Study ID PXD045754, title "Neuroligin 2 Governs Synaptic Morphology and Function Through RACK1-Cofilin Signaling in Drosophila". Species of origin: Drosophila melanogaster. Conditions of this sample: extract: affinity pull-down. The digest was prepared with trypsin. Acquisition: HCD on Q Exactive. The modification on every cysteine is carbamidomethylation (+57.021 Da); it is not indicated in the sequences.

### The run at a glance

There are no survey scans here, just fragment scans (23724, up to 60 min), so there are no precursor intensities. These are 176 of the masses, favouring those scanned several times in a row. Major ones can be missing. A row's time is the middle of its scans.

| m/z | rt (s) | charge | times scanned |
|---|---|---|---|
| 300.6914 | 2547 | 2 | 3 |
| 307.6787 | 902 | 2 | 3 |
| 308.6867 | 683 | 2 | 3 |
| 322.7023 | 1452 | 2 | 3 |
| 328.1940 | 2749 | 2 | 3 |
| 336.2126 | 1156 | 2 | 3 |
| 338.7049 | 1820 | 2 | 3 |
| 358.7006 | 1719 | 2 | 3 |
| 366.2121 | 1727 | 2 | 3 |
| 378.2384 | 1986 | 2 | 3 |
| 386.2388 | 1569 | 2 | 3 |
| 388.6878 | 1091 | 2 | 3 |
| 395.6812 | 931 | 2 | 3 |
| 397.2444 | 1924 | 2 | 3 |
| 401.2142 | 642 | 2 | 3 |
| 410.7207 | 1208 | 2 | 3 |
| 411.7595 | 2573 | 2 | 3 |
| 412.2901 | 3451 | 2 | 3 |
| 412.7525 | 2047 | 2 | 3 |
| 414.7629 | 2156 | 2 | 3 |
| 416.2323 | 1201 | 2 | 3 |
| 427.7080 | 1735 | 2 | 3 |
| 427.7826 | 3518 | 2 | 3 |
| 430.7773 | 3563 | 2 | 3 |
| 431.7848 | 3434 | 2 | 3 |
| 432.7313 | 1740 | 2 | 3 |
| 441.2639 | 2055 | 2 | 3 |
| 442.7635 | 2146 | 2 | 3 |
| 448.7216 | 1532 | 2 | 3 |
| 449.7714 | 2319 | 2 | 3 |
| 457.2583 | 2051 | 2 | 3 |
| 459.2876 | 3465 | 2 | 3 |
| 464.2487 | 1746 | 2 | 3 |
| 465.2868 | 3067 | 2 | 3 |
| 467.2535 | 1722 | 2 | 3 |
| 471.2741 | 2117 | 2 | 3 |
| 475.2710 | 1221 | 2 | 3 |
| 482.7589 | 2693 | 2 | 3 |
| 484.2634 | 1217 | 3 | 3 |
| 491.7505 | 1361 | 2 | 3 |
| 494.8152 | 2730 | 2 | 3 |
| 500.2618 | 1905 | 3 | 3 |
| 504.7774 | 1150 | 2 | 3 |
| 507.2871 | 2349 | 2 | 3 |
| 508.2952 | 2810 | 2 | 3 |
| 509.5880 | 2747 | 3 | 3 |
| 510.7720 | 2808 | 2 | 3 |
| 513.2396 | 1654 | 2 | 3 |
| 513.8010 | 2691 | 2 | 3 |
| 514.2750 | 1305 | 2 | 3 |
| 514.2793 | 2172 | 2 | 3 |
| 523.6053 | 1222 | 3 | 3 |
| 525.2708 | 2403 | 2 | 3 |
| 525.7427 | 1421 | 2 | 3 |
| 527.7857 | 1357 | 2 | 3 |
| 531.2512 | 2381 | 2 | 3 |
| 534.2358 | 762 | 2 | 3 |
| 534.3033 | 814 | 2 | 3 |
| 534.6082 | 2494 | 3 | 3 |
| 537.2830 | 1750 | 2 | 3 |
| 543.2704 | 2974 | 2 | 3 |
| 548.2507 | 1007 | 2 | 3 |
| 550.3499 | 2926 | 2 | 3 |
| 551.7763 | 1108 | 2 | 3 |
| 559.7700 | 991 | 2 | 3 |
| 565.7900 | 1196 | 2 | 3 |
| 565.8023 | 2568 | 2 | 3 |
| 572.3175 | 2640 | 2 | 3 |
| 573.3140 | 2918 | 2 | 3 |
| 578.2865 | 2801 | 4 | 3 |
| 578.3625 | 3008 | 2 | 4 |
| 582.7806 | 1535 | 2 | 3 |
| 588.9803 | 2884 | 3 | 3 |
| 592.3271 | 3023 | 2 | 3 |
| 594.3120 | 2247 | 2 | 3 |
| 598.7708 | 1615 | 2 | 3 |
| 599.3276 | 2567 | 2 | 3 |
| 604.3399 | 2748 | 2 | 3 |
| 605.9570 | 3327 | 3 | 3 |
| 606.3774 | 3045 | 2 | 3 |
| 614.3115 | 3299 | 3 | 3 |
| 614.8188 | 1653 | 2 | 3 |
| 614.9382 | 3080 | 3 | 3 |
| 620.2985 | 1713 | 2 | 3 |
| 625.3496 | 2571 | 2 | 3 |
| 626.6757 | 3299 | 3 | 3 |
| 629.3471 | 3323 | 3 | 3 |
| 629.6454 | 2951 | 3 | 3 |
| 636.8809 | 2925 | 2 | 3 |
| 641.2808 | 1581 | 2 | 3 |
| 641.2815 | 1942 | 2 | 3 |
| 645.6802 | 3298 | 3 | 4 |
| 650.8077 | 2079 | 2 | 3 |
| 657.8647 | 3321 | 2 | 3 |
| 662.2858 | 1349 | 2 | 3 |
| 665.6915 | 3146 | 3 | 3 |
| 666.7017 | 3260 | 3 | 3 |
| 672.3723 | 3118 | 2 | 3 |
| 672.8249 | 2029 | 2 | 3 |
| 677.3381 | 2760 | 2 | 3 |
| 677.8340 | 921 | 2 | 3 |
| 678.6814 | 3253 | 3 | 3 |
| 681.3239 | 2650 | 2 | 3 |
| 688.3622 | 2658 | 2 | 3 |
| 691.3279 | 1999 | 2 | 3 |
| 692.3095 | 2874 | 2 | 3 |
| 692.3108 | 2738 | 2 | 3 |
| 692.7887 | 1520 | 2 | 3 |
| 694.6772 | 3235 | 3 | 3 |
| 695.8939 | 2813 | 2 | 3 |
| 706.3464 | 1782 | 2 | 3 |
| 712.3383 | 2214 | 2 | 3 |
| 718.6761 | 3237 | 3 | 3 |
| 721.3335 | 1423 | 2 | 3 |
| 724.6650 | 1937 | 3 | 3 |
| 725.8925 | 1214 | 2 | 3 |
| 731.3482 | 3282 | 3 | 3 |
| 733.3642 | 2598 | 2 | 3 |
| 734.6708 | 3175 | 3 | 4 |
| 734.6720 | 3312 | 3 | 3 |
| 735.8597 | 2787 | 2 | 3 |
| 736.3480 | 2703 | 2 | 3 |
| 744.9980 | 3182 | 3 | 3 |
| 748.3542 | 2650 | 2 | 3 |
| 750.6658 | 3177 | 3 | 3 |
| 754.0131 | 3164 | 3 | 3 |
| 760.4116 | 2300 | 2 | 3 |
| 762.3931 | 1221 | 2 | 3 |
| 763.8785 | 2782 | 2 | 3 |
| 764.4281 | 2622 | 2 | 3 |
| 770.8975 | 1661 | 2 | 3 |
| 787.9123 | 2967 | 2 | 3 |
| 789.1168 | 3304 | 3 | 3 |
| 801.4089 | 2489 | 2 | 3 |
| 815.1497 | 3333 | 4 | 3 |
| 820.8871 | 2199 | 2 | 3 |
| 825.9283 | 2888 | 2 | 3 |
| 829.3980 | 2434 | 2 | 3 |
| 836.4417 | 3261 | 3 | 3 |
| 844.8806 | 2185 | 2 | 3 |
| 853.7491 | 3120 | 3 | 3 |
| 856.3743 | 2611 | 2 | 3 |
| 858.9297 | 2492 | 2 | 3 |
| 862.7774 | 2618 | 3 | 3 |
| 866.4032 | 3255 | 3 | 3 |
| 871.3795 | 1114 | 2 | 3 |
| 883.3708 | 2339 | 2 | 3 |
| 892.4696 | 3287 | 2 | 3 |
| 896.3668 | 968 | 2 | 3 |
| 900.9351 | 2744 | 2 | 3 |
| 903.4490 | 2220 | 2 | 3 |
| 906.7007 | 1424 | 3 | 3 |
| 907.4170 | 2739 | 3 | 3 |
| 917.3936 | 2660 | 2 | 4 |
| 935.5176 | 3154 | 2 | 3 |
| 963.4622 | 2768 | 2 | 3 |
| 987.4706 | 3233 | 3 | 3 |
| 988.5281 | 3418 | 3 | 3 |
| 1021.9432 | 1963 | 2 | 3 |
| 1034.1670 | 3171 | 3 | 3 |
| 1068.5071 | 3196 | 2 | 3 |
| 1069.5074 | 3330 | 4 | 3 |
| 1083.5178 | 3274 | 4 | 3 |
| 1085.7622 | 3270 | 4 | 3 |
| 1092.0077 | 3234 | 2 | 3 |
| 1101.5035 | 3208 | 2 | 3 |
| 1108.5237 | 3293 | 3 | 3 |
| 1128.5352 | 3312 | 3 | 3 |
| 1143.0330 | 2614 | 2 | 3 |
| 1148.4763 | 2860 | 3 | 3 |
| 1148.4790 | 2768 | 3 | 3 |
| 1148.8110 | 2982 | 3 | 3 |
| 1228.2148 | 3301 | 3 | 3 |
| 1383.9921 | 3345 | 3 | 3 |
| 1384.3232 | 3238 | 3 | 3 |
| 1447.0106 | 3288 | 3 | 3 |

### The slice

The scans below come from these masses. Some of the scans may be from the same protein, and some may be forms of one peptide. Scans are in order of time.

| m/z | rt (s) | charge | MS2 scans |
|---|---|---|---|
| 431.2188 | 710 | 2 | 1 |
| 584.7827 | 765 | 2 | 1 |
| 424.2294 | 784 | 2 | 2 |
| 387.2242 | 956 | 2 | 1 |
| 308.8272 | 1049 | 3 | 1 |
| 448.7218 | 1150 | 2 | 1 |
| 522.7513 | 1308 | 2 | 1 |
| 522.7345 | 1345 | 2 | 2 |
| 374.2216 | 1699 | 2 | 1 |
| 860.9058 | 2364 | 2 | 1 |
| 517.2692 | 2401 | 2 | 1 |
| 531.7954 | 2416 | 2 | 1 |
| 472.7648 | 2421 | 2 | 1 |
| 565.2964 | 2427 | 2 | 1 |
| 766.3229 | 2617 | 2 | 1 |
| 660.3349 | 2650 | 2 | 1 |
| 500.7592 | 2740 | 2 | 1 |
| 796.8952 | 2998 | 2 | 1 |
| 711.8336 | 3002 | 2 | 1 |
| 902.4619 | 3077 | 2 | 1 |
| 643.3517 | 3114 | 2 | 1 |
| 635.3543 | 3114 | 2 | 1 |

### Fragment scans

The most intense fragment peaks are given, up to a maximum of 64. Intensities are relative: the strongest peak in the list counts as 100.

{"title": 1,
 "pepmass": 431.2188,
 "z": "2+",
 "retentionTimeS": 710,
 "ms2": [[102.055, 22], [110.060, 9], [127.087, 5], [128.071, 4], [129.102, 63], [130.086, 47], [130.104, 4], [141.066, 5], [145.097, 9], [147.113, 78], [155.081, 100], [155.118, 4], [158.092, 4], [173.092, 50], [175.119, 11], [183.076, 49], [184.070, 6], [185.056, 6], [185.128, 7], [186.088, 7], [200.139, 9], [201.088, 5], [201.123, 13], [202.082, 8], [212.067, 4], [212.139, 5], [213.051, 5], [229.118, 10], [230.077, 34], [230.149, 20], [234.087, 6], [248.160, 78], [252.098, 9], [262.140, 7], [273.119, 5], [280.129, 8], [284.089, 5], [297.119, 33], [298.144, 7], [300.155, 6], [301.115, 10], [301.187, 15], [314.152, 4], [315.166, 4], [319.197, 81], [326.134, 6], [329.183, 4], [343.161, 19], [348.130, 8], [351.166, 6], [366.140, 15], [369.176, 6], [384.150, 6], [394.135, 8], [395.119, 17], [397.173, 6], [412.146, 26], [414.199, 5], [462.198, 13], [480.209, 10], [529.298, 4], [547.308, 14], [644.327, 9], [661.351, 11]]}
Candidate: EANDIATK 99%
Source protein: Succinate--CoA ligase [ADP-forming] subunit beta, mitochondrial (ScsbetaA, Q95U38)
Peak identities: a1 (102.055), y1-H2O (129.102), y1-NH3 (130.086), y1-H2O iso1 (130.104), y1 (147.113), int(AN-CO) (158.092), a2 (173.092), b2-H2O (183.076), int(IA) (185.128), int(AN) (186.088), b2 (201.088), int(DI-CO) (201.123), int(ND-CO) (202.082), int(DI) (229.118), int(ND) (230.077), y2-H2O (230.149), y2 (248.160), b3-H2O (297.119), int(DIA) (300.155), int(AND) (301.115), y3-H2O (301.187), y3 (319.197), int(NDI) (343.161), b4-H2O (412.146), int(ANDI) (414.199), y5-H2O (529.298), y5 (547.308), y6-NH3 (644.327), y6 (661.351)

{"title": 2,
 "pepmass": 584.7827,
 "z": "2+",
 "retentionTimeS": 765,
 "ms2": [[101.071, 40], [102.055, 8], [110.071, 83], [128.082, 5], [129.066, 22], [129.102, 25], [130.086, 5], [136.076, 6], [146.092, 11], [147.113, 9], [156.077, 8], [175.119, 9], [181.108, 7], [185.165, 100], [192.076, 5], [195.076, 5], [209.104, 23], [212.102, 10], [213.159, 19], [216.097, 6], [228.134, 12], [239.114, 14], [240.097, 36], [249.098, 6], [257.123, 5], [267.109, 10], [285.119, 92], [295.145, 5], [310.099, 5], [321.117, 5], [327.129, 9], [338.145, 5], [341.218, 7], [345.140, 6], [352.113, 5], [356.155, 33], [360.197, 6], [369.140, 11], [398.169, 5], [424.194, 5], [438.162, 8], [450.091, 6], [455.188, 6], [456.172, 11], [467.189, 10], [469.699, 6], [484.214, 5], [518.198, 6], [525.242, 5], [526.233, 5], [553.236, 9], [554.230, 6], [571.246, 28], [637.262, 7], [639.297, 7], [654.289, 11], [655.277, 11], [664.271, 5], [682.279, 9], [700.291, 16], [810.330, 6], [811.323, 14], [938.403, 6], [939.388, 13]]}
Candidate: LVQQESQAHE 99%
Source protein: GH09623p (Dmel\CG6330, Q9VBA0)
Peak identities: immonium Q (101.071), immonium E (102.055), immonium H (110.071), int(AH-CO) (181.108), a2 (185.165), int(AH) (209.104), b2 (213.159), int(SQ) (216.097), int(VQ) (228.134), int(QQ) (257.123), y2-H2O (267.109), y2 (285.119), int(QES-H2O) (327.129), y3-H2O (338.145), b3 (341.218), int(QES) (345.140), y3 (356.155), int(SQAH) (424.194), y4-NH3 (467.189), y8-H2O++ (469.699), y4 (484.214), y5-H2O (553.236), y5 (571.246), y6-H2O (682.279), y6 (700.291), y7-H2O (810.330), y7-NH3 (811.323), y8-H2O (938.403)

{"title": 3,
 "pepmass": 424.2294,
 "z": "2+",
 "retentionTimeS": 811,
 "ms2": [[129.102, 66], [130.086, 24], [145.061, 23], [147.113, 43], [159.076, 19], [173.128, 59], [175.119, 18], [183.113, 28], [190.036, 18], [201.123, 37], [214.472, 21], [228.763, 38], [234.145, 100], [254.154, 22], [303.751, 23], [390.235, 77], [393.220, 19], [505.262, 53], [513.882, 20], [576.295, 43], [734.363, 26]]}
Candidate: LSAAN[+0.9840]GVSK 99%
Source protein: Phosphoglucomutase 1 (Pgm1, Q9VUY9)
Peak identities: y1-H2O (129.102), y1-NH3 (130.086), y1 (147.113), int(SA) (159.076), a2 (173.128), b2-H2O (183.113), b2 (201.123), y2 (234.145), b3-H2O (254.154), y4 (390.235), y5 (505.262), y6 (576.295), y8 (734.363)

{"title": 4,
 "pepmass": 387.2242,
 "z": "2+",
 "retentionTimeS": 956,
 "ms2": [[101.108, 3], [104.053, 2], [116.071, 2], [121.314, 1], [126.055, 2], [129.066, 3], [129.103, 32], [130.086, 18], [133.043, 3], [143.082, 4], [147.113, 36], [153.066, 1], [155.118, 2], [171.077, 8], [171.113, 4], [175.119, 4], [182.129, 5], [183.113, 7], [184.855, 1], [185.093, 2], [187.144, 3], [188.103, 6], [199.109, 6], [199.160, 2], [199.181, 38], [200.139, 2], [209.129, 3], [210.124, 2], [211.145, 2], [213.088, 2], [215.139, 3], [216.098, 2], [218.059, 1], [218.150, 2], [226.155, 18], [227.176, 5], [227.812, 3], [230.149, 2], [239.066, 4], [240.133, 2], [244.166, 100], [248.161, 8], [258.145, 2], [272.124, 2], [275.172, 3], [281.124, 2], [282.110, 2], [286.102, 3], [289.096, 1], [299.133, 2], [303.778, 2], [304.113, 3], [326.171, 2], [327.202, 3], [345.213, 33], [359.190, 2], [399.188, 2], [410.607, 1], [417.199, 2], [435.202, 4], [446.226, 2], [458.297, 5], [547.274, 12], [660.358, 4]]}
Candidate: IITSDPK 99%
Source protein: Succinate--CoA ligase [ADP-forming] subunit beta, mitochondrial (ScsbetaA, Q95U38)
Peak identities: immonium K (101.108), y1-H2O (129.103), y1-NH3 (130.086), y1 (147.113), int(DP-CO) (185.093), int(IT-CO) (187.144), a2 (199.181), int(DP) (213.088), int(IT) (215.139), y2-H2O (226.155), b2 (227.176), y2 (244.166), int(TSD-H2O) (286.102), int(TSD) (304.113), y3 (359.190), int(ITSD) (417.199), y4 (446.226), y5 (547.274), y6 (660.358)

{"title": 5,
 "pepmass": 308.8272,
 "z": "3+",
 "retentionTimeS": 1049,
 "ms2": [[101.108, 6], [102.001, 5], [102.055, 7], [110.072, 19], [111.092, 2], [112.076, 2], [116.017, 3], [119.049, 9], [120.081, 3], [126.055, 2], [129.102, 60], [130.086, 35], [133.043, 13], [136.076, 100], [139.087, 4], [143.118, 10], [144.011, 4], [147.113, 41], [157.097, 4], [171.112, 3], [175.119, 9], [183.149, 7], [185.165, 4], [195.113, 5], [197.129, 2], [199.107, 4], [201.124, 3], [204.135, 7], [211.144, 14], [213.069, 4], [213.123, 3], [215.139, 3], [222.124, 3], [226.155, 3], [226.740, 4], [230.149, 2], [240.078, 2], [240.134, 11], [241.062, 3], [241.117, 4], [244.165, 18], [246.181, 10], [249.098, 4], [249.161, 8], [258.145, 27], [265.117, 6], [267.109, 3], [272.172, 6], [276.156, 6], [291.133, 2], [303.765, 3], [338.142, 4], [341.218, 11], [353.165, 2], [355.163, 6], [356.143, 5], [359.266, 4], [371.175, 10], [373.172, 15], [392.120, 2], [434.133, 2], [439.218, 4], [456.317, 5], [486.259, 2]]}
Candidate: KEDLYEK 99%
Source protein: Eukaryotic translation elongation factor 2 (eEF2, P13060)
Peak identities: a1 (101.108), immonium E (102.055), y1-H2O (129.102), y1-NH3 (130.086), immonium Y (136.076), y1 (147.113), a2 (230.149), b2-H2O (240.134), b2-NH3 (241.117), b2 (258.145), y2 (276.156), b3-H2O (355.163), b3-NH3 (356.143), b3 (373.172), y3 (439.218), b4 (486.259)

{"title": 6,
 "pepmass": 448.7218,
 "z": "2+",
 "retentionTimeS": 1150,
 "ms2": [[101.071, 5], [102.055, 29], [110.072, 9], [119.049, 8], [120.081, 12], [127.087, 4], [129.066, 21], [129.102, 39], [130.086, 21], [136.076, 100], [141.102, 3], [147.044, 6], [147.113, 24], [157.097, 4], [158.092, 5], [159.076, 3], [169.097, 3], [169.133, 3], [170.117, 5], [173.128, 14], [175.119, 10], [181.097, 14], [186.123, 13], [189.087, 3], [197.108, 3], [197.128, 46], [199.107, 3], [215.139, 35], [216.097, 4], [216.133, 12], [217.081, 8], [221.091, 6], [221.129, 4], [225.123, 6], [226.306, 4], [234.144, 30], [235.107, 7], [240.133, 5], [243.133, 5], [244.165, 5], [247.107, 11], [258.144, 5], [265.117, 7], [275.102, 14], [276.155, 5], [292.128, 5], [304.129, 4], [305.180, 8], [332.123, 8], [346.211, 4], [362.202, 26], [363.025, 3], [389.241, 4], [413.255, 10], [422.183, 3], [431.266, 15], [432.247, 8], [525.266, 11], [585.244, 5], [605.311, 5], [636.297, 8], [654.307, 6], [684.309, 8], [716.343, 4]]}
Candidate: EIEYGASK 99%
Source protein: Cuticular protein 97Eb (Cpr97Eb, Q9VB81)
Peak identities: int(GA-CO) (101.071), a1 (102.055), int(GA) (129.066), y1-H2O (129.102), y1-NH3 (130.086), immonium Y (136.076), y1 (147.113), int(AS) (159.076), a2 (215.139), int(GAS) (216.097), y2-H2O (216.133), int(YG) (221.091), b2-H2O (225.123), y2 (234.144), b2 (243.133), int(YGA) (292.128), y3 (305.180), y4 (362.202), y5 (525.266), y6-H2O (636.297), y6 (654.307)

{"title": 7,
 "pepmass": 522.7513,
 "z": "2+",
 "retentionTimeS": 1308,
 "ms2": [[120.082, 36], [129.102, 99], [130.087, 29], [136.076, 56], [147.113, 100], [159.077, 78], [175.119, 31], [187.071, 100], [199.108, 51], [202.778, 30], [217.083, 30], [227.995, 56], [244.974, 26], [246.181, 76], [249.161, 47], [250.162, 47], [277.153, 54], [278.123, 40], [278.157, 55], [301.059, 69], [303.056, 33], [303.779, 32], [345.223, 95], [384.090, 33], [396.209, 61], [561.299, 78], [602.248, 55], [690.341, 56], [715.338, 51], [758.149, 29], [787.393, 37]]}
Candidate: GEAPETDIGR 99%
Source protein: DE-cadherin (shg, Q24298)
Peak identities: a2 (159.077), y1 (175.119), b2 (187.071), y3 (345.223), y5 (561.299), y6 (690.341), y7 (787.393)

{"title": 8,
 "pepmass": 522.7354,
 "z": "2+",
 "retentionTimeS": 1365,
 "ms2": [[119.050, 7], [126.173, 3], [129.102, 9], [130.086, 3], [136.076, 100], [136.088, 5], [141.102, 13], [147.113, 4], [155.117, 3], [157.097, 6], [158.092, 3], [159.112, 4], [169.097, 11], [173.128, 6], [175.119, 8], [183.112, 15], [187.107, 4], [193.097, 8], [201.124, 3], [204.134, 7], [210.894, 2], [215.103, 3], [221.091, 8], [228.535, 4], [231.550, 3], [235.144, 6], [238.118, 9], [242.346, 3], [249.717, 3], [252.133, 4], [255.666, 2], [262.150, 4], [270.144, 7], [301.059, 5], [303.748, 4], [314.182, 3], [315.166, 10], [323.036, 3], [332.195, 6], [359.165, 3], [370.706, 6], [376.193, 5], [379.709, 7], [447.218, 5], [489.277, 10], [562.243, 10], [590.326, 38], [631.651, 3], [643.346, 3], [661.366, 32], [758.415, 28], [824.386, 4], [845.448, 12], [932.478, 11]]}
Candidate: YGYVDDQGK 99%
Source protein: Cuticular protein 97Eb (Cpr97Eb, Q9VB81)
Peak identities: y1-H2O (129.102), y1-NH3 (130.086), immonium Y (136.076), y1 (147.113), y2-NH3 (187.107), a2 (193.097), y2 (204.134), b2 (221.091), y3-H2O (314.182), y3-NH3 (315.166), y3 (332.195), y4 (447.218), y5 (562.243), y7 (824.386)

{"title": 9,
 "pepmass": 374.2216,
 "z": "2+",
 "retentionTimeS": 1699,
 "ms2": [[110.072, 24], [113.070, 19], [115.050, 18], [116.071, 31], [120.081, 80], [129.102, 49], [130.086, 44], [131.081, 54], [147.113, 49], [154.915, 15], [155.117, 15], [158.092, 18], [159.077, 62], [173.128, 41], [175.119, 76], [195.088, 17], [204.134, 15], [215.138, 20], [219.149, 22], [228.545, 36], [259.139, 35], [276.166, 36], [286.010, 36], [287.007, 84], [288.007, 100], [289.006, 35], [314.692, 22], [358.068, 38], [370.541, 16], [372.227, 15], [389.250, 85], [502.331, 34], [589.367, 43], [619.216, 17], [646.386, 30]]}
Candidate: TGSLLTR 99%
Source protein: V-type proton ATPase subunit C (Vha44, Q9V7N5)
Peak identities: a2 (131.081), y1-NH3 (158.092), b2 (159.077), y1 (175.119), y2-NH3 (259.139), y2 (276.166), y6-H2O++ (314.692), y3-NH3 (372.227), y3 (389.250), y4 (502.331), y5 (589.367), y6 (646.386)

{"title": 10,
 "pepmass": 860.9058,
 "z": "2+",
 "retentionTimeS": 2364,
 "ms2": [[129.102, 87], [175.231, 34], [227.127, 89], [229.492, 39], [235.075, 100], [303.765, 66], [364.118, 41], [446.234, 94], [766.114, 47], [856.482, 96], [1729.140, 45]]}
Candidate: M[+15.9949]SESLDADPTLVGGGQK 90%
Source protein: Ras-related protein Rab-3 (Rab3, P25228)
Peak identities: y1-H2O (129.102), b2 (235.075), b3 (364.118), y5 (446.234), y9 (856.482)

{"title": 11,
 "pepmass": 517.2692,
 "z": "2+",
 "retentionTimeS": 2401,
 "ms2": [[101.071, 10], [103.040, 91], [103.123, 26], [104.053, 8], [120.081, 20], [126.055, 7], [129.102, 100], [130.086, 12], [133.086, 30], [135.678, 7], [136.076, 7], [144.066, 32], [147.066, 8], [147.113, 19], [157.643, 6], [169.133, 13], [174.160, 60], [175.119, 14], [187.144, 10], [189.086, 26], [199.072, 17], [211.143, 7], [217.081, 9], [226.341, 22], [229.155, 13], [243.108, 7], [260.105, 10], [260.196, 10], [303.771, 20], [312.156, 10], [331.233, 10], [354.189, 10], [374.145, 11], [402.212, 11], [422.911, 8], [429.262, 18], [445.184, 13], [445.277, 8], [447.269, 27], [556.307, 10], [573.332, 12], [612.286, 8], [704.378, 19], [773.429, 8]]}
Candidate: DTIMQNALK 99%
Source protein: G protein alpha q subunit (Galphaq, P23625)
Peak identities: immonium Q (101.071), immonium M (104.053), y1-H2O (129.102), y1-NH3 (130.086), y1 (147.113), a2 (189.086), b2-H2O (199.072), b2 (217.081), y2 (260.196), b3-H2O (312.156), y3 (331.233), int(MQNA) (445.184), y4 (445.277), y5-NH3 (556.307), y5 (573.332), y6 (704.378)

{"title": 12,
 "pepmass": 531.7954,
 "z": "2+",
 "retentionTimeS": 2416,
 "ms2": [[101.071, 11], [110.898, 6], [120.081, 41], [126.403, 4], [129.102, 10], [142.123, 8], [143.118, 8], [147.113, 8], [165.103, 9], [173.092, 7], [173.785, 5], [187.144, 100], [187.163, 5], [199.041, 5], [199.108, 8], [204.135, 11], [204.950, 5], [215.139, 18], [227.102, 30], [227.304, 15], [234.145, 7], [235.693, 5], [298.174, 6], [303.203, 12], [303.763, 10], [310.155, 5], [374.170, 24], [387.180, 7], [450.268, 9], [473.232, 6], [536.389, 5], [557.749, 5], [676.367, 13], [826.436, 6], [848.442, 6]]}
Candidate: TITAPEFVGK 99%
Source protein: Phosphoglucomutase 1 (Pgm1, Q9VUY9)
Peak identities: immonium F (120.081), y1-H2O (129.102), y1 (147.113), int(TA) (173.092), a2 (187.144), int(PE-CO) (199.108), y2 (204.135), b2 (215.139), int(PE) (227.102), b3-H2O (298.174), y3 (303.203), int(PEF) (374.170), y4 (450.268), y6 (676.367), y8 (848.442)

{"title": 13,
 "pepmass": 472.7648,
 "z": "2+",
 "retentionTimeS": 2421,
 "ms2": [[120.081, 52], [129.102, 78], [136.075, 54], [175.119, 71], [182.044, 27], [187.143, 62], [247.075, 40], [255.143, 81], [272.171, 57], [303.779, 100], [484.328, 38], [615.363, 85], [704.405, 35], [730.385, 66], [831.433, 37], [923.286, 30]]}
Candidate: ITDMIVPR 99%
Source protein: V-type proton ATPase subunit C (Vha44, Q9V7N5)
Peak identities: y1 (175.119), a2 (187.143), int(DM) (247.075), y2-NH3 (255.143), y2 (272.171), y4 (484.328), y5 (615.363), y6 (730.385), y7 (831.433)

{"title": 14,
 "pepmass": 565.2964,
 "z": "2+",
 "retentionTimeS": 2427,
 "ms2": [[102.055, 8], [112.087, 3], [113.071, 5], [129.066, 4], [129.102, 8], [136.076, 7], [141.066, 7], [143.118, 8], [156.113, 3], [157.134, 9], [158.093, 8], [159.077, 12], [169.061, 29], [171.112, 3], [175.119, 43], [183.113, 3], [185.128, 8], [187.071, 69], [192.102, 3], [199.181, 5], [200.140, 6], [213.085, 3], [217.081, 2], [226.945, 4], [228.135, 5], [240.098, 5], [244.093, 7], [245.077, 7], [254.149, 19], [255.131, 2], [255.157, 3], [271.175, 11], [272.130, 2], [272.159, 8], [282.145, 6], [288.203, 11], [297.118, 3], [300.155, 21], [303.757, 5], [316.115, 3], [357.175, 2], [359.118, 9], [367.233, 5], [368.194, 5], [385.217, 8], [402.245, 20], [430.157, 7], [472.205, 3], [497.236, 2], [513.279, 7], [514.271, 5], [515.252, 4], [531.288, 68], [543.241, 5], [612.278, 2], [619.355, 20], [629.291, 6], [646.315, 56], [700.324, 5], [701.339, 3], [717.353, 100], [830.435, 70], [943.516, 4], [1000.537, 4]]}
Candidate: EGILADENLR 99%
Source protein: Eukaryotic translation elongation factor 2 (eEF2, P13060)
Peak identities: a1 (102.055), immonium R-NH3 (112.087), int(GI-CO) (143.118), int(LA-CO) (157.134), y1-NH3 (158.093), a2 (159.077), b2-H2O (169.061), int(GI) (171.112), y1 (175.119), int(LA) (185.128), b2 (187.071), int(NL-CO) (200.140), int(DE-CO) (217.081), int(NL) (228.135), int(EN) (244.093), int(DE) (245.077), y2-NH3 (271.175), a3 (272.159), b3-H2O (282.145), y2 (288.203), b3 (300.155), int(ADE) (316.115), int(ENL) (357.175), int(DEN) (359.118), y3-NH3 (385.217), y3 (402.245), int(ADEN) (430.157), int(DENL) (472.205), y4-H2O (513.279), y4 (531.288), y5-NH3 (629.291), y5 (646.315), y6-NH3 (700.324), y6 (717.353), y7 (830.435), y8 (943.516), y9 (1000.537)

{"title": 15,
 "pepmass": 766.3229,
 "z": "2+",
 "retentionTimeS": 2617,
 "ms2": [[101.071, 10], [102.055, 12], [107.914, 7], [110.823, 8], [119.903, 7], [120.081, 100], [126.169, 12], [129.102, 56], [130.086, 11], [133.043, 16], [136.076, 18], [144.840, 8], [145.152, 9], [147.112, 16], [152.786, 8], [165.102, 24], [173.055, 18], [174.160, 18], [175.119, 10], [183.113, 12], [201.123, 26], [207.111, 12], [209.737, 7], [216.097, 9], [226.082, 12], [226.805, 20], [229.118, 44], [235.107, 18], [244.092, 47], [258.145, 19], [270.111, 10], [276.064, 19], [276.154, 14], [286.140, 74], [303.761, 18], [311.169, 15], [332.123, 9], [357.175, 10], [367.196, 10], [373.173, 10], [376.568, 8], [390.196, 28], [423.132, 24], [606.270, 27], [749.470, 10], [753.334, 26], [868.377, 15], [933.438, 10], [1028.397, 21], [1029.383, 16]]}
Candidate: LDGAFCDFSENEK 99%
Source protein: GH09623p (Dmel\CG6330, Q9VBA0)
Peak identities: immonium E (102.055), immonium F (120.081), y1-H2O (129.102), y1-NH3 (130.086), immonium C(cam) (133.043), y1 (147.112), int(DG) (173.055), a2 (201.123), int(FS-CO) (207.111), int(EN-CO) (216.097), int(EN-H2O) (226.082), b2 (229.118), int(FS) (235.107), int(EN) (244.092), a3 (258.145), int(CD) (276.064), y2 (276.154), b3 (286.140), b4 (357.175), y3-NH3 (373.173), y3 (390.196), int(FCD) (423.132), y5 (606.270), y6 (753.334), y7 (868.377), y8 (1028.397)

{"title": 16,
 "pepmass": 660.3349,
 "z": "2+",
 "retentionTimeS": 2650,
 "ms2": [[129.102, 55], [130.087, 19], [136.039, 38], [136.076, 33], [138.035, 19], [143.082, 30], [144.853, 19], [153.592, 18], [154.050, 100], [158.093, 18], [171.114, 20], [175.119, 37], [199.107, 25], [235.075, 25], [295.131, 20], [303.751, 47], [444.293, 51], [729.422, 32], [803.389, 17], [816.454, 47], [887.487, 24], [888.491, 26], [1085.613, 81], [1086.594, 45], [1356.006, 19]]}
Candidate: SM[+15.9949]PTASAVDLVGR 99%
Source protein: Phosphoglucomutase 1 (Pgm1, Q9VUY9)
Peak identities: y1-NH3 (158.093), y1 (175.119), b2 (235.075), y4 (444.293), y7 (729.422), y8 (816.454), y9 (887.487), y9 iso1 (888.491), y11 (1085.613)

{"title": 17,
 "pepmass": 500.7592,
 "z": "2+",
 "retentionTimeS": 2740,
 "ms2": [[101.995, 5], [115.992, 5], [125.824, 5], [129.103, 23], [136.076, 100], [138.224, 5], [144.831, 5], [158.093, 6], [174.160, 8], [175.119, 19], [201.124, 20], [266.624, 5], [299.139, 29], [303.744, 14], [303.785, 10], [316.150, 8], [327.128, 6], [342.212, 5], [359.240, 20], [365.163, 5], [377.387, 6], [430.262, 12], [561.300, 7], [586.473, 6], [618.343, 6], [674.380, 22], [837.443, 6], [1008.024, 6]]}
Candidate: YYLSDLAR 99%
Source protein: G protein alpha q subunit (Galphaq, P23625)
Peak identities: immonium Y (136.076), y1-NH3 (158.093), y1 (175.119), int(LS) (201.124), a2 (299.139), int(LSD) (316.150), b2 (327.128), y3-NH3 (342.212), y3 (359.240), y5 (561.300), y6 (674.380), y7 (837.443)

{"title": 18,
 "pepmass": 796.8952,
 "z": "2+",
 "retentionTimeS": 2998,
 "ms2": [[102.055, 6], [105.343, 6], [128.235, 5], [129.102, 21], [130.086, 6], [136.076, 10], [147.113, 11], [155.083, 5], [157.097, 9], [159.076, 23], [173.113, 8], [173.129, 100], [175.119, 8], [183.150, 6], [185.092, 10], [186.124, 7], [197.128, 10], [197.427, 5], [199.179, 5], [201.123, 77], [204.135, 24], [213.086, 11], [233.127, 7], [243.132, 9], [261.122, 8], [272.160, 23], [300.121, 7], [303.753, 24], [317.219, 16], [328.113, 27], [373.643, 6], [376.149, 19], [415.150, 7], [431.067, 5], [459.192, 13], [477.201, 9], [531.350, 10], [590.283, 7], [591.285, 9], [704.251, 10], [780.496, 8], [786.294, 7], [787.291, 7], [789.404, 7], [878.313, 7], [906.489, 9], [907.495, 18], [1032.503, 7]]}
Candidate: SLASPDDPYDTIIGK picked at isotope +1 99%
Source protein: GH09623p (Dmel\CG6330, Q9VBA0)
Peak identities: y1-H2O (129.102), y1-NH3 (130.086), immonium Y (136.076), y1 (147.113), int(SP-CO) (157.097), int(AS) (159.076), a2 (173.129), int(SP) (185.092), y2-H2O (186.124), b2 (201.123), y2 (204.135), int(PD) (213.086), int(PY-CO) (233.127), int(PY) (261.122), b3 (272.160), int(SPD) (300.121), y3 (317.219), int(PDD) (328.113), int(DPY) (376.149), int(PYDT) (477.201), y5 (531.350), int(PYDTI) (590.283), int(PYDTI) iso1 (591.285), y8 (906.489), y8 iso1 (907.495)

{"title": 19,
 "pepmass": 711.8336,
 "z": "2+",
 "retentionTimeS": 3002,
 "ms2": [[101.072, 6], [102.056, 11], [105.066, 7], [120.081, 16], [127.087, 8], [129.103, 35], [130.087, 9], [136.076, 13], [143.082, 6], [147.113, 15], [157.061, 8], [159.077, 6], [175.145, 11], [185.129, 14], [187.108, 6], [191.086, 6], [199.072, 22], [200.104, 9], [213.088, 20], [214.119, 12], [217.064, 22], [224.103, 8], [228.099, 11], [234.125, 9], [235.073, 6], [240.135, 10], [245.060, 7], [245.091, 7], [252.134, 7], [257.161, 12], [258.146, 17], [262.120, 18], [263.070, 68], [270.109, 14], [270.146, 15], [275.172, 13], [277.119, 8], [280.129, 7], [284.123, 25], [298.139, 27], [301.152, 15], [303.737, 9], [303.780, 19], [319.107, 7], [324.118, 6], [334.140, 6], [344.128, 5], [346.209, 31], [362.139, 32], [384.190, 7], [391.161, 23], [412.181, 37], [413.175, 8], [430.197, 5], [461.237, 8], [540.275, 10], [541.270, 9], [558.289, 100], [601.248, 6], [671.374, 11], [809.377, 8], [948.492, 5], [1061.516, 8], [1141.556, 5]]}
Candidate: M[+15.9949]DVNFEIPDAQK 99%
Source protein: Succinate--CoA ligase [ADP-forming] subunit beta, mitochondrial (ScsbetaA, Q95U38)
Peak identities: immonium Q (101.072), immonium E (102.056), immonium F (120.081), y1-H2O (129.103), y1-NH3 (130.087), y1 (147.113), b2-CH4SO (199.072), int(AQ) (200.104), int(PD) (213.088), int(VN) (214.119), int(NF-CO) (234.125), a2 (235.073), b2-H2O (245.060), y2-H2O (257.161), y2-NH3 (258.146), int(NF) (262.120), b2 (263.070), y2 (275.172), int(FE) (277.119), int(PDA) (284.123), b3-CH4SO (298.139), a3 (334.140), b3-H2O (344.128), y3 (346.209), b3 (362.139), int(NFE) (391.161), b4-CH4SO (412.181), y4 (461.237), y5-H2O (540.275), y5 (558.289), y6 (671.374)

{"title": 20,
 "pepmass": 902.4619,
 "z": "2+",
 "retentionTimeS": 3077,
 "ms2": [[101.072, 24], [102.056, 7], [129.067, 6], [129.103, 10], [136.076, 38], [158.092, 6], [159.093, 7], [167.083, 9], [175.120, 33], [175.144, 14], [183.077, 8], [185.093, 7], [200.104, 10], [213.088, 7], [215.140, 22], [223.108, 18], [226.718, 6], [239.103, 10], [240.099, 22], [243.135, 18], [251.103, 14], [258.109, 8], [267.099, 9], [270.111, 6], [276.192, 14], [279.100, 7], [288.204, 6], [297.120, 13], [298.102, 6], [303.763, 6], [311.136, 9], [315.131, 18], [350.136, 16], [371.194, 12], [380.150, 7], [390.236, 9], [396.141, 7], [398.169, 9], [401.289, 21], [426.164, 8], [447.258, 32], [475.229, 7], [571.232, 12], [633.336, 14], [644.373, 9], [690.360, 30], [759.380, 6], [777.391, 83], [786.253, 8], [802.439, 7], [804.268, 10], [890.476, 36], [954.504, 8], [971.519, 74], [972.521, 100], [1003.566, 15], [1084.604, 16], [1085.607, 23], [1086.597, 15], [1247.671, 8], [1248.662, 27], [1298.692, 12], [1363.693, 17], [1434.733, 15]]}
Candidate: IEQADYLPTEQDILR 99%
Source protein: G protein alpha q subunit (Galphaq, P23625)
Peak identities: immonium Q (101.072), immonium E (102.056), immonium Y (136.076), y1-NH3 (158.092), y1 (175.120), a2 (215.140), b2 (243.135), y2 (288.204), int(QAD) (315.131), int(ADY) (350.136), b3 (371.194), y3 (401.289), y5 (644.373), y8 (971.519), y9 (1084.604), y10 (1247.671)

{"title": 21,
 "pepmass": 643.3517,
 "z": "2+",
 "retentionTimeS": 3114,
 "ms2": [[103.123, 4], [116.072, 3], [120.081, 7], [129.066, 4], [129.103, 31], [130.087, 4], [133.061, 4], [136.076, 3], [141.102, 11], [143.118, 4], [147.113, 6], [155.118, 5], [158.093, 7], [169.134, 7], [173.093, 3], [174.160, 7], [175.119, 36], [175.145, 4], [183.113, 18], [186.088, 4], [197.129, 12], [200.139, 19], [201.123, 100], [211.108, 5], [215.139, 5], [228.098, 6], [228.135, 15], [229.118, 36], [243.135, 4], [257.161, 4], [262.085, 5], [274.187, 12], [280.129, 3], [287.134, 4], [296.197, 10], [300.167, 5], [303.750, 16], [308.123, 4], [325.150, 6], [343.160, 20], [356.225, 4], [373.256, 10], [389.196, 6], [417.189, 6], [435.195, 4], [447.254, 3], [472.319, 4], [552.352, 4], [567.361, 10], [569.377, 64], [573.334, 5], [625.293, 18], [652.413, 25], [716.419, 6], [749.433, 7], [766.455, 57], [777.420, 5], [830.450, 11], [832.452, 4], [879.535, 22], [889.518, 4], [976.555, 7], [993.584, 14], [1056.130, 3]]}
Candidate: DLNLNM[+15.9949]PVVVR 99%
Source protein: Succinate--CoA ligase [ADP-forming] subunit beta, mitochondrial (ScsbetaA, Q95U38)
Peak identities: y1-NH3 (158.093), int(PV-CO) (169.134), y1 (175.119), int(PV) (197.129), int(LN-CO) (200.139), a2 (201.123), b2-H2O (211.108), int(LN) (228.135), b2 (229.118), y2-NH3 (257.161), int(NM[+15.9949]) (262.085), y2 (274.187), int(PVV) (296.197), b3-H2O (325.150), b3 (343.160), y3-NH3 (356.225), y3 (373.256), y4 (472.319), y5-NH3 (552.352), y5 (569.377), y6-CH4SO (652.413), y6 (716.419), y7-CH4SO (766.455), y7 (830.450), y8-CH4SO (879.535), y9-CH4SO (993.584)

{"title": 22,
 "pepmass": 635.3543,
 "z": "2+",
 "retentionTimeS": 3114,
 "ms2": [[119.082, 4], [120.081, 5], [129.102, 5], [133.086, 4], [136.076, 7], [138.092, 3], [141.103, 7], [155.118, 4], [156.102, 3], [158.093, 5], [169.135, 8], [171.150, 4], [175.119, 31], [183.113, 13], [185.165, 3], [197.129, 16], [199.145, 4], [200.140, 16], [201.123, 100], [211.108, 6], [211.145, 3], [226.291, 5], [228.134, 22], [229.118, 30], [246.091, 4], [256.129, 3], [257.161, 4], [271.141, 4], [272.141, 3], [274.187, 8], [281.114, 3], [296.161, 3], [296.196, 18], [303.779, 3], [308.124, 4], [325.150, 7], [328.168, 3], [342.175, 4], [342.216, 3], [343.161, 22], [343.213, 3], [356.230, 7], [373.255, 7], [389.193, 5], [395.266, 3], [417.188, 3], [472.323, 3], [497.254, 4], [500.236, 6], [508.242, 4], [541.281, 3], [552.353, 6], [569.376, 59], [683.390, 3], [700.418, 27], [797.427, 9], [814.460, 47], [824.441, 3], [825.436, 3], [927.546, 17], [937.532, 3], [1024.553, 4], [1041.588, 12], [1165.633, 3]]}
Compared with scan 21, the neutral mass is about 15.99 Da lighter. Recurring here: scan 21's b2, b3, y1, y2, y3, y4 and y5. Shifted by that mass: scan 21's y6 to 700.418, y7 to 814.460.
Candidate: DLNLNMPVVVR 99%
Source protein: Succinate--CoA ligase [ADP-forming] subunit beta, mitochondrial (ScsbetaA, Q95U38)
Peak identities: y1-NH3 (158.093), int(PV-CO) (169.135), int(VV-CO) (171.150), y1 (175.119), int(PV) (197.129), int(VV) (199.145), int(LN-CO) (200.140), a2 (201.123), b2-H2O (211.108), int(LN) (228.134), b2 (229.118), int(NM) (246.091), y2-NH3 (257.161), y2 (274.187), int(PVV) (296.196), b3-H2O (325.150), int(MPV) (328.168), int(NLN) (342.175), b3 (343.161), y3-NH3 (356.230), y3 (373.255), int(PVVV) (395.266), y4 (472.323), y5-NH3 (552.353), y5 (569.376), y6-NH3 (683.390), y6 (700.418), y7-NH3 (797.427), y7 (814.460), y8 (927.546), y9-NH3 (1024.553), y9 (1041.588)

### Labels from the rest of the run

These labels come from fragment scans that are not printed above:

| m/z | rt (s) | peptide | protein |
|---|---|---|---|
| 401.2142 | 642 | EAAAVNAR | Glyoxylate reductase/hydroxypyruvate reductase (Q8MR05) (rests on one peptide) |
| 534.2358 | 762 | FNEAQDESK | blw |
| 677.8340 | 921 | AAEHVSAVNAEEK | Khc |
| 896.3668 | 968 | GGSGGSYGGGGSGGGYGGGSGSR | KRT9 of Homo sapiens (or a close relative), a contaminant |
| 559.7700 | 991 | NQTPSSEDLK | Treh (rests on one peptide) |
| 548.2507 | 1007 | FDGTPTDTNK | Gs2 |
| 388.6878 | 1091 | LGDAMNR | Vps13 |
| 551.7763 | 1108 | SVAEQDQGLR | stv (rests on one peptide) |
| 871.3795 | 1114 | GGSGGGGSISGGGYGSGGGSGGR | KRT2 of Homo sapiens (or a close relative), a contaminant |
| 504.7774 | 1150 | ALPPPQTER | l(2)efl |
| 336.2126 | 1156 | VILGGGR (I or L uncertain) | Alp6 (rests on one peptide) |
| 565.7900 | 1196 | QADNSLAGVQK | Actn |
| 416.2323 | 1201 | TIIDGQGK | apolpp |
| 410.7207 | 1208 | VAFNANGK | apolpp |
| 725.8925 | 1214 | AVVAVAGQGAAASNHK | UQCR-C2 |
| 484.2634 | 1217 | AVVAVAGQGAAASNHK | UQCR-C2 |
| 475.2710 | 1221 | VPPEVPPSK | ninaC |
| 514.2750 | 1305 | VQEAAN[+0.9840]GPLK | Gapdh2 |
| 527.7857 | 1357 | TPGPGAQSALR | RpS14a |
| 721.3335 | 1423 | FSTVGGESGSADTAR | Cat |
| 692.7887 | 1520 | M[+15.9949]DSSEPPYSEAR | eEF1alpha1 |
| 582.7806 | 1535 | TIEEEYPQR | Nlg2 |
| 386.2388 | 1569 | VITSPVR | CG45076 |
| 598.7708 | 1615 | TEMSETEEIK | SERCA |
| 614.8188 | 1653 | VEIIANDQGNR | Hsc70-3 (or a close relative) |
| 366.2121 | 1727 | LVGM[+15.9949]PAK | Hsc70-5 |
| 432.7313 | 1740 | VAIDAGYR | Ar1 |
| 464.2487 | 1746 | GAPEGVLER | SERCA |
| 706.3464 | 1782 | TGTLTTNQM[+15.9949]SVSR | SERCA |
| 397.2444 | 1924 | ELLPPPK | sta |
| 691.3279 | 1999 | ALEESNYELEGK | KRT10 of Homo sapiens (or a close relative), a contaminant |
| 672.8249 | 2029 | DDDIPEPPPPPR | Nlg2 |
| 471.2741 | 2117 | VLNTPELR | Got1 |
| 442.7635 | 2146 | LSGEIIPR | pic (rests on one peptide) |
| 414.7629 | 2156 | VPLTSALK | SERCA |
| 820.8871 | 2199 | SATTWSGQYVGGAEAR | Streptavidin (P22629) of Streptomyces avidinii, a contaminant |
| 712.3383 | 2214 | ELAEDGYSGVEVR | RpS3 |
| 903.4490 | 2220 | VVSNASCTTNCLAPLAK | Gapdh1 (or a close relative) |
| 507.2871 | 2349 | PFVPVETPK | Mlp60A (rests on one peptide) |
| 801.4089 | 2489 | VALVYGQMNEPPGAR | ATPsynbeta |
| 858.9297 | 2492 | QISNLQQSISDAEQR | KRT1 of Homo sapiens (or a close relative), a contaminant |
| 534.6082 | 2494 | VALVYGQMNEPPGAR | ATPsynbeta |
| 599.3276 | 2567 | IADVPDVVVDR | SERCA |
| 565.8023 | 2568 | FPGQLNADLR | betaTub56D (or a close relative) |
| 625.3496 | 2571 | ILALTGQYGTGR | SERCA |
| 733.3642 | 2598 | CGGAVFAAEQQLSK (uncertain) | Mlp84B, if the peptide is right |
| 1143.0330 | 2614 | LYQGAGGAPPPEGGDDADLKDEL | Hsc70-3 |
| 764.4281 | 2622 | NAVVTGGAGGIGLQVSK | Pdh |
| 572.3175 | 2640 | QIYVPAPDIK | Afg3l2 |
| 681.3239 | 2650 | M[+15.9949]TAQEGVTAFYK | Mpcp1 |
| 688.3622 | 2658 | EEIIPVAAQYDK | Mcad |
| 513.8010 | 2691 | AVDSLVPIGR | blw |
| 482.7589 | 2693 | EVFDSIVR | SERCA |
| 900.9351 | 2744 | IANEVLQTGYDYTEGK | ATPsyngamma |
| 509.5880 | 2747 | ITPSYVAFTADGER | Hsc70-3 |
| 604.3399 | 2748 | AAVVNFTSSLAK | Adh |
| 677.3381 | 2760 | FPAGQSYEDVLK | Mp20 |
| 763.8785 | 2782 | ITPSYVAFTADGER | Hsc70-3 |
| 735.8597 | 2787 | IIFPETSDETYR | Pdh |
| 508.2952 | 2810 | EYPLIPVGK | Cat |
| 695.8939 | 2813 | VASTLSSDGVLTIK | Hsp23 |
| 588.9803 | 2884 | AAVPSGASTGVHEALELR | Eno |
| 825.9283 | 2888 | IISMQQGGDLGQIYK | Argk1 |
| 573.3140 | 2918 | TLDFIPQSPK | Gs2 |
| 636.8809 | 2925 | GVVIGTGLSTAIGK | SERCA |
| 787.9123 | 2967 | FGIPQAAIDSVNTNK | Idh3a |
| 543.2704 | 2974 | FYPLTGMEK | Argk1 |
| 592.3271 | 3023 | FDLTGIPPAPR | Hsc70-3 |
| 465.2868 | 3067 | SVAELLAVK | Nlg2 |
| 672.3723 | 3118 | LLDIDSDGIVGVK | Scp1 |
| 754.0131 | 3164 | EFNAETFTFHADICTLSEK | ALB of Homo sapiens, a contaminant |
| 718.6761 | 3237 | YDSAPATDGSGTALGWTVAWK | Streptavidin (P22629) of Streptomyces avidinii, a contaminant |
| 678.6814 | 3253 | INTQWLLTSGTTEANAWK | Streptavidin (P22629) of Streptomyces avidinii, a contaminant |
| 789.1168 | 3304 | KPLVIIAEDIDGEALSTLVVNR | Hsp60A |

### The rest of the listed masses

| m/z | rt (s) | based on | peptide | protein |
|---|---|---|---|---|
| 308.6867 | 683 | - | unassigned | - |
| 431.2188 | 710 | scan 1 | EANDIATK | ScsbetaA |
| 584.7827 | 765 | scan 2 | LVQQESQAHE | GH09623p (Q9VBA0) |
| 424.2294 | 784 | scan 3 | LSAAN[+0.9840]GVSK | Pgm1 |
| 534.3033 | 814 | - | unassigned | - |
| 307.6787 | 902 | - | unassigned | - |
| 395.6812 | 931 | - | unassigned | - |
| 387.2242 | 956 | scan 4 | IITSDPK | ScsbetaA |
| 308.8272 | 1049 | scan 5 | KEDLYEK | eEF2 |
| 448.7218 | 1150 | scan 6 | EIEYGASK | Cpr97Eb |
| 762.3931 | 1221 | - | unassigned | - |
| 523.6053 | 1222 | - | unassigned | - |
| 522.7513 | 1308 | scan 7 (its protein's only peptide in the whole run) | GEAPETDIGR | shg (rests on one peptide) |
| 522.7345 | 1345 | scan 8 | YGYVDDQGK | Cpr97Eb |
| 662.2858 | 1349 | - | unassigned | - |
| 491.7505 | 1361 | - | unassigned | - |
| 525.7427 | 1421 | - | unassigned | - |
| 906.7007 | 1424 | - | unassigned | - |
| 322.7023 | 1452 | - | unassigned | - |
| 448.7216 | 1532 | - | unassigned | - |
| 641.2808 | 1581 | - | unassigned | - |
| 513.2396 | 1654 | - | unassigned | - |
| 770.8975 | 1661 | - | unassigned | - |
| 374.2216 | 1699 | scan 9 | TGSLLTR | Vha44 |
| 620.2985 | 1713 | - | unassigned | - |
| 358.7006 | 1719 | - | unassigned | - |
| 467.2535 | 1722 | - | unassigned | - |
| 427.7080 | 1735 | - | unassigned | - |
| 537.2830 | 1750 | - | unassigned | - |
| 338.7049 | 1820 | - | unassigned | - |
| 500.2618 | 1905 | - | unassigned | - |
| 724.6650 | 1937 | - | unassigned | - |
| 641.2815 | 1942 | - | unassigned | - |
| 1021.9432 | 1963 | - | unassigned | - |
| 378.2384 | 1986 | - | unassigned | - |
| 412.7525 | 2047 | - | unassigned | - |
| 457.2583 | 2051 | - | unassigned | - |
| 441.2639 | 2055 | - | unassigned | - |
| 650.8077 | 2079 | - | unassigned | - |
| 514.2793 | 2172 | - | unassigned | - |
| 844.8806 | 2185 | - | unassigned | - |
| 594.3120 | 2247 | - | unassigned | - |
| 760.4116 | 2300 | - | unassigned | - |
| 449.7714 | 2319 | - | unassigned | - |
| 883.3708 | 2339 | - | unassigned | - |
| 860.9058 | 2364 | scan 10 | M[+15.9949]SESLDADPTLVGGGQK | Rab3 |
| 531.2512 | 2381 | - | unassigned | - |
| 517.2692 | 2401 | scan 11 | DTIMQNALK | Galphaq |
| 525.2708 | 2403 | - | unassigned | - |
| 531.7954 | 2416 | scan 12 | TITAPEFVGK | Pgm1 |
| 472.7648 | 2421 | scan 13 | ITDMIVPR | Vha44 |
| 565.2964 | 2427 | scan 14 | EGILADENLR | eEF2 |
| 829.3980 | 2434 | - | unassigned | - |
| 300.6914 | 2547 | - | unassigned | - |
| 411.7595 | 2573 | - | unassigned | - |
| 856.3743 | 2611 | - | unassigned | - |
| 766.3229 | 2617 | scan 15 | LDGAFCDFSENEK | GH09623p (Q9VBA0) |
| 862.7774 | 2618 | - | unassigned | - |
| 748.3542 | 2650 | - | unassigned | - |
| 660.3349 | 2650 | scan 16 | SM[+15.9949]PTASAVDLVGR | Pgm1 |
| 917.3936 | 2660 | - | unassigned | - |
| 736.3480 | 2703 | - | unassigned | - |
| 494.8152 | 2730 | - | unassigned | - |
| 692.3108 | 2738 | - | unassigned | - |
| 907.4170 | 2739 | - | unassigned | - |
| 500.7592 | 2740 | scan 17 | YYLSDLAR | Galphaq |
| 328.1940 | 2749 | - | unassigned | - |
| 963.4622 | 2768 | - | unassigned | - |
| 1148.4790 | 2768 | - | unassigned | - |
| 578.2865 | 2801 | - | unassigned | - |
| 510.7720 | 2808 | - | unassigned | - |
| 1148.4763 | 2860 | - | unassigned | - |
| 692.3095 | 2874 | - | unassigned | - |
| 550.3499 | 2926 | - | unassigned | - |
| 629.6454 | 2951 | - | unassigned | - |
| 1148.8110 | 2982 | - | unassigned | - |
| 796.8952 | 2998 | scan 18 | SLASPDDPYDTIIGK picked at isotope +1 | GH09623p (Q9VBA0) |
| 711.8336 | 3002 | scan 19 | M[+15.9949]DVNFEIPDAQK | ScsbetaA |
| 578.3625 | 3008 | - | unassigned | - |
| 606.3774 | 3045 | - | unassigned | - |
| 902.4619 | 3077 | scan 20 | IEQADYLPTEQDILR | Galphaq |
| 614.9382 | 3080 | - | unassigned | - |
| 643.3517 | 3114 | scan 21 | DLNLNM[+15.9949]PVVVR | ScsbetaA |
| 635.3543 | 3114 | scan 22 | DLNLNMPVVVR | ScsbetaA |
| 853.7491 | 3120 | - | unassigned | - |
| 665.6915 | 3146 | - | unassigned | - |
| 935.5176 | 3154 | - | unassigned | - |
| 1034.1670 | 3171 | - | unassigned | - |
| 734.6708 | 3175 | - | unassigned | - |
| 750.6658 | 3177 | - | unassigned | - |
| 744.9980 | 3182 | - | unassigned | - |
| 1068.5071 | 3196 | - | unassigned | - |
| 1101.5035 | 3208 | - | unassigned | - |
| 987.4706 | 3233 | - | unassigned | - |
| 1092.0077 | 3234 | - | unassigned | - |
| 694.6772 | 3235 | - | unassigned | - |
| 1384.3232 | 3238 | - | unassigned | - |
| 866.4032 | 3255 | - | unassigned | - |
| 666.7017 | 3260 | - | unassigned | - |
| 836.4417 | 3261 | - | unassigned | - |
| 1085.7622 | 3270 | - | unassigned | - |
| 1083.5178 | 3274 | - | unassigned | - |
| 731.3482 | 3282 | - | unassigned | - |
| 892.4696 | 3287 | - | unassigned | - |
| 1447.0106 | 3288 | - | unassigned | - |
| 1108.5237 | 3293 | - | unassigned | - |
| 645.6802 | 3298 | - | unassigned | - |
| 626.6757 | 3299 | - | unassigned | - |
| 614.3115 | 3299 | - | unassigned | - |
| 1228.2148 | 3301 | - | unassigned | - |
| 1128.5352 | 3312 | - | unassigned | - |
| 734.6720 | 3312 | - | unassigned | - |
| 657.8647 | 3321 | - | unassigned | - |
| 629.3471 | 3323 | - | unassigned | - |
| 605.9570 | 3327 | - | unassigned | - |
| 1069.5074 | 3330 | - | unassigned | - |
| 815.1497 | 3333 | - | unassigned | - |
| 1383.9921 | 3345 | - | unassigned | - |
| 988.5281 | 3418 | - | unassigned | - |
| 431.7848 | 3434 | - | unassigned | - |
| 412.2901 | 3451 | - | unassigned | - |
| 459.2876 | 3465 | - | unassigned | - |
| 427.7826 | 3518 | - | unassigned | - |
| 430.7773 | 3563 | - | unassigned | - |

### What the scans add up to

- Scans 1, 4, 19, 21 and 22: 4 peptides of Succinate--CoA ligase [ADP-forming] subunit beta, mitochondrial (ScsbetaA, Q95U38). These scans cover residues 67-74, 349-355, 383-393 and 441-452 of its 503 residues.
- Scans 2, 15 and 18: 3 peptides of GH09623p (Dmel\CG6330, Q9VBA0). These scans cover residues 220-234, 248-260 and 359-368 of its 368 residues.
- Scans 3, 12 and 16: 3 peptides of Phosphoglucomutase 1 (Pgm1, Q9VUY9). These scans cover residues 76-84, 334-346 and 448-457 of its 560 residues.
- Scans 5 and 14: 2 peptides of Eukaryotic translation elongation factor 2 (eEF2, P13060). These scans cover residues 425-431 and 675-684 of its 844 residues.
- Scans 6 and 8: 2 peptides of Cuticular protein 97Eb (Cpr97Eb, Q9VB81). These scans cover residues 70-78 and 81-88 of its 235 residues.
- Scans 9 and 13: 2 peptides of V-type proton ATPase subunit C (Vha44, Q9V7N5). These scans cover residues 607-613 and 653-660 of its 836 residues.
- Scans 11, 17 and 20: 3 peptides of G protein alpha q subunit (Galphaq, P23625). These scans cover residues 153-175 and 340-348 of its 353 residues.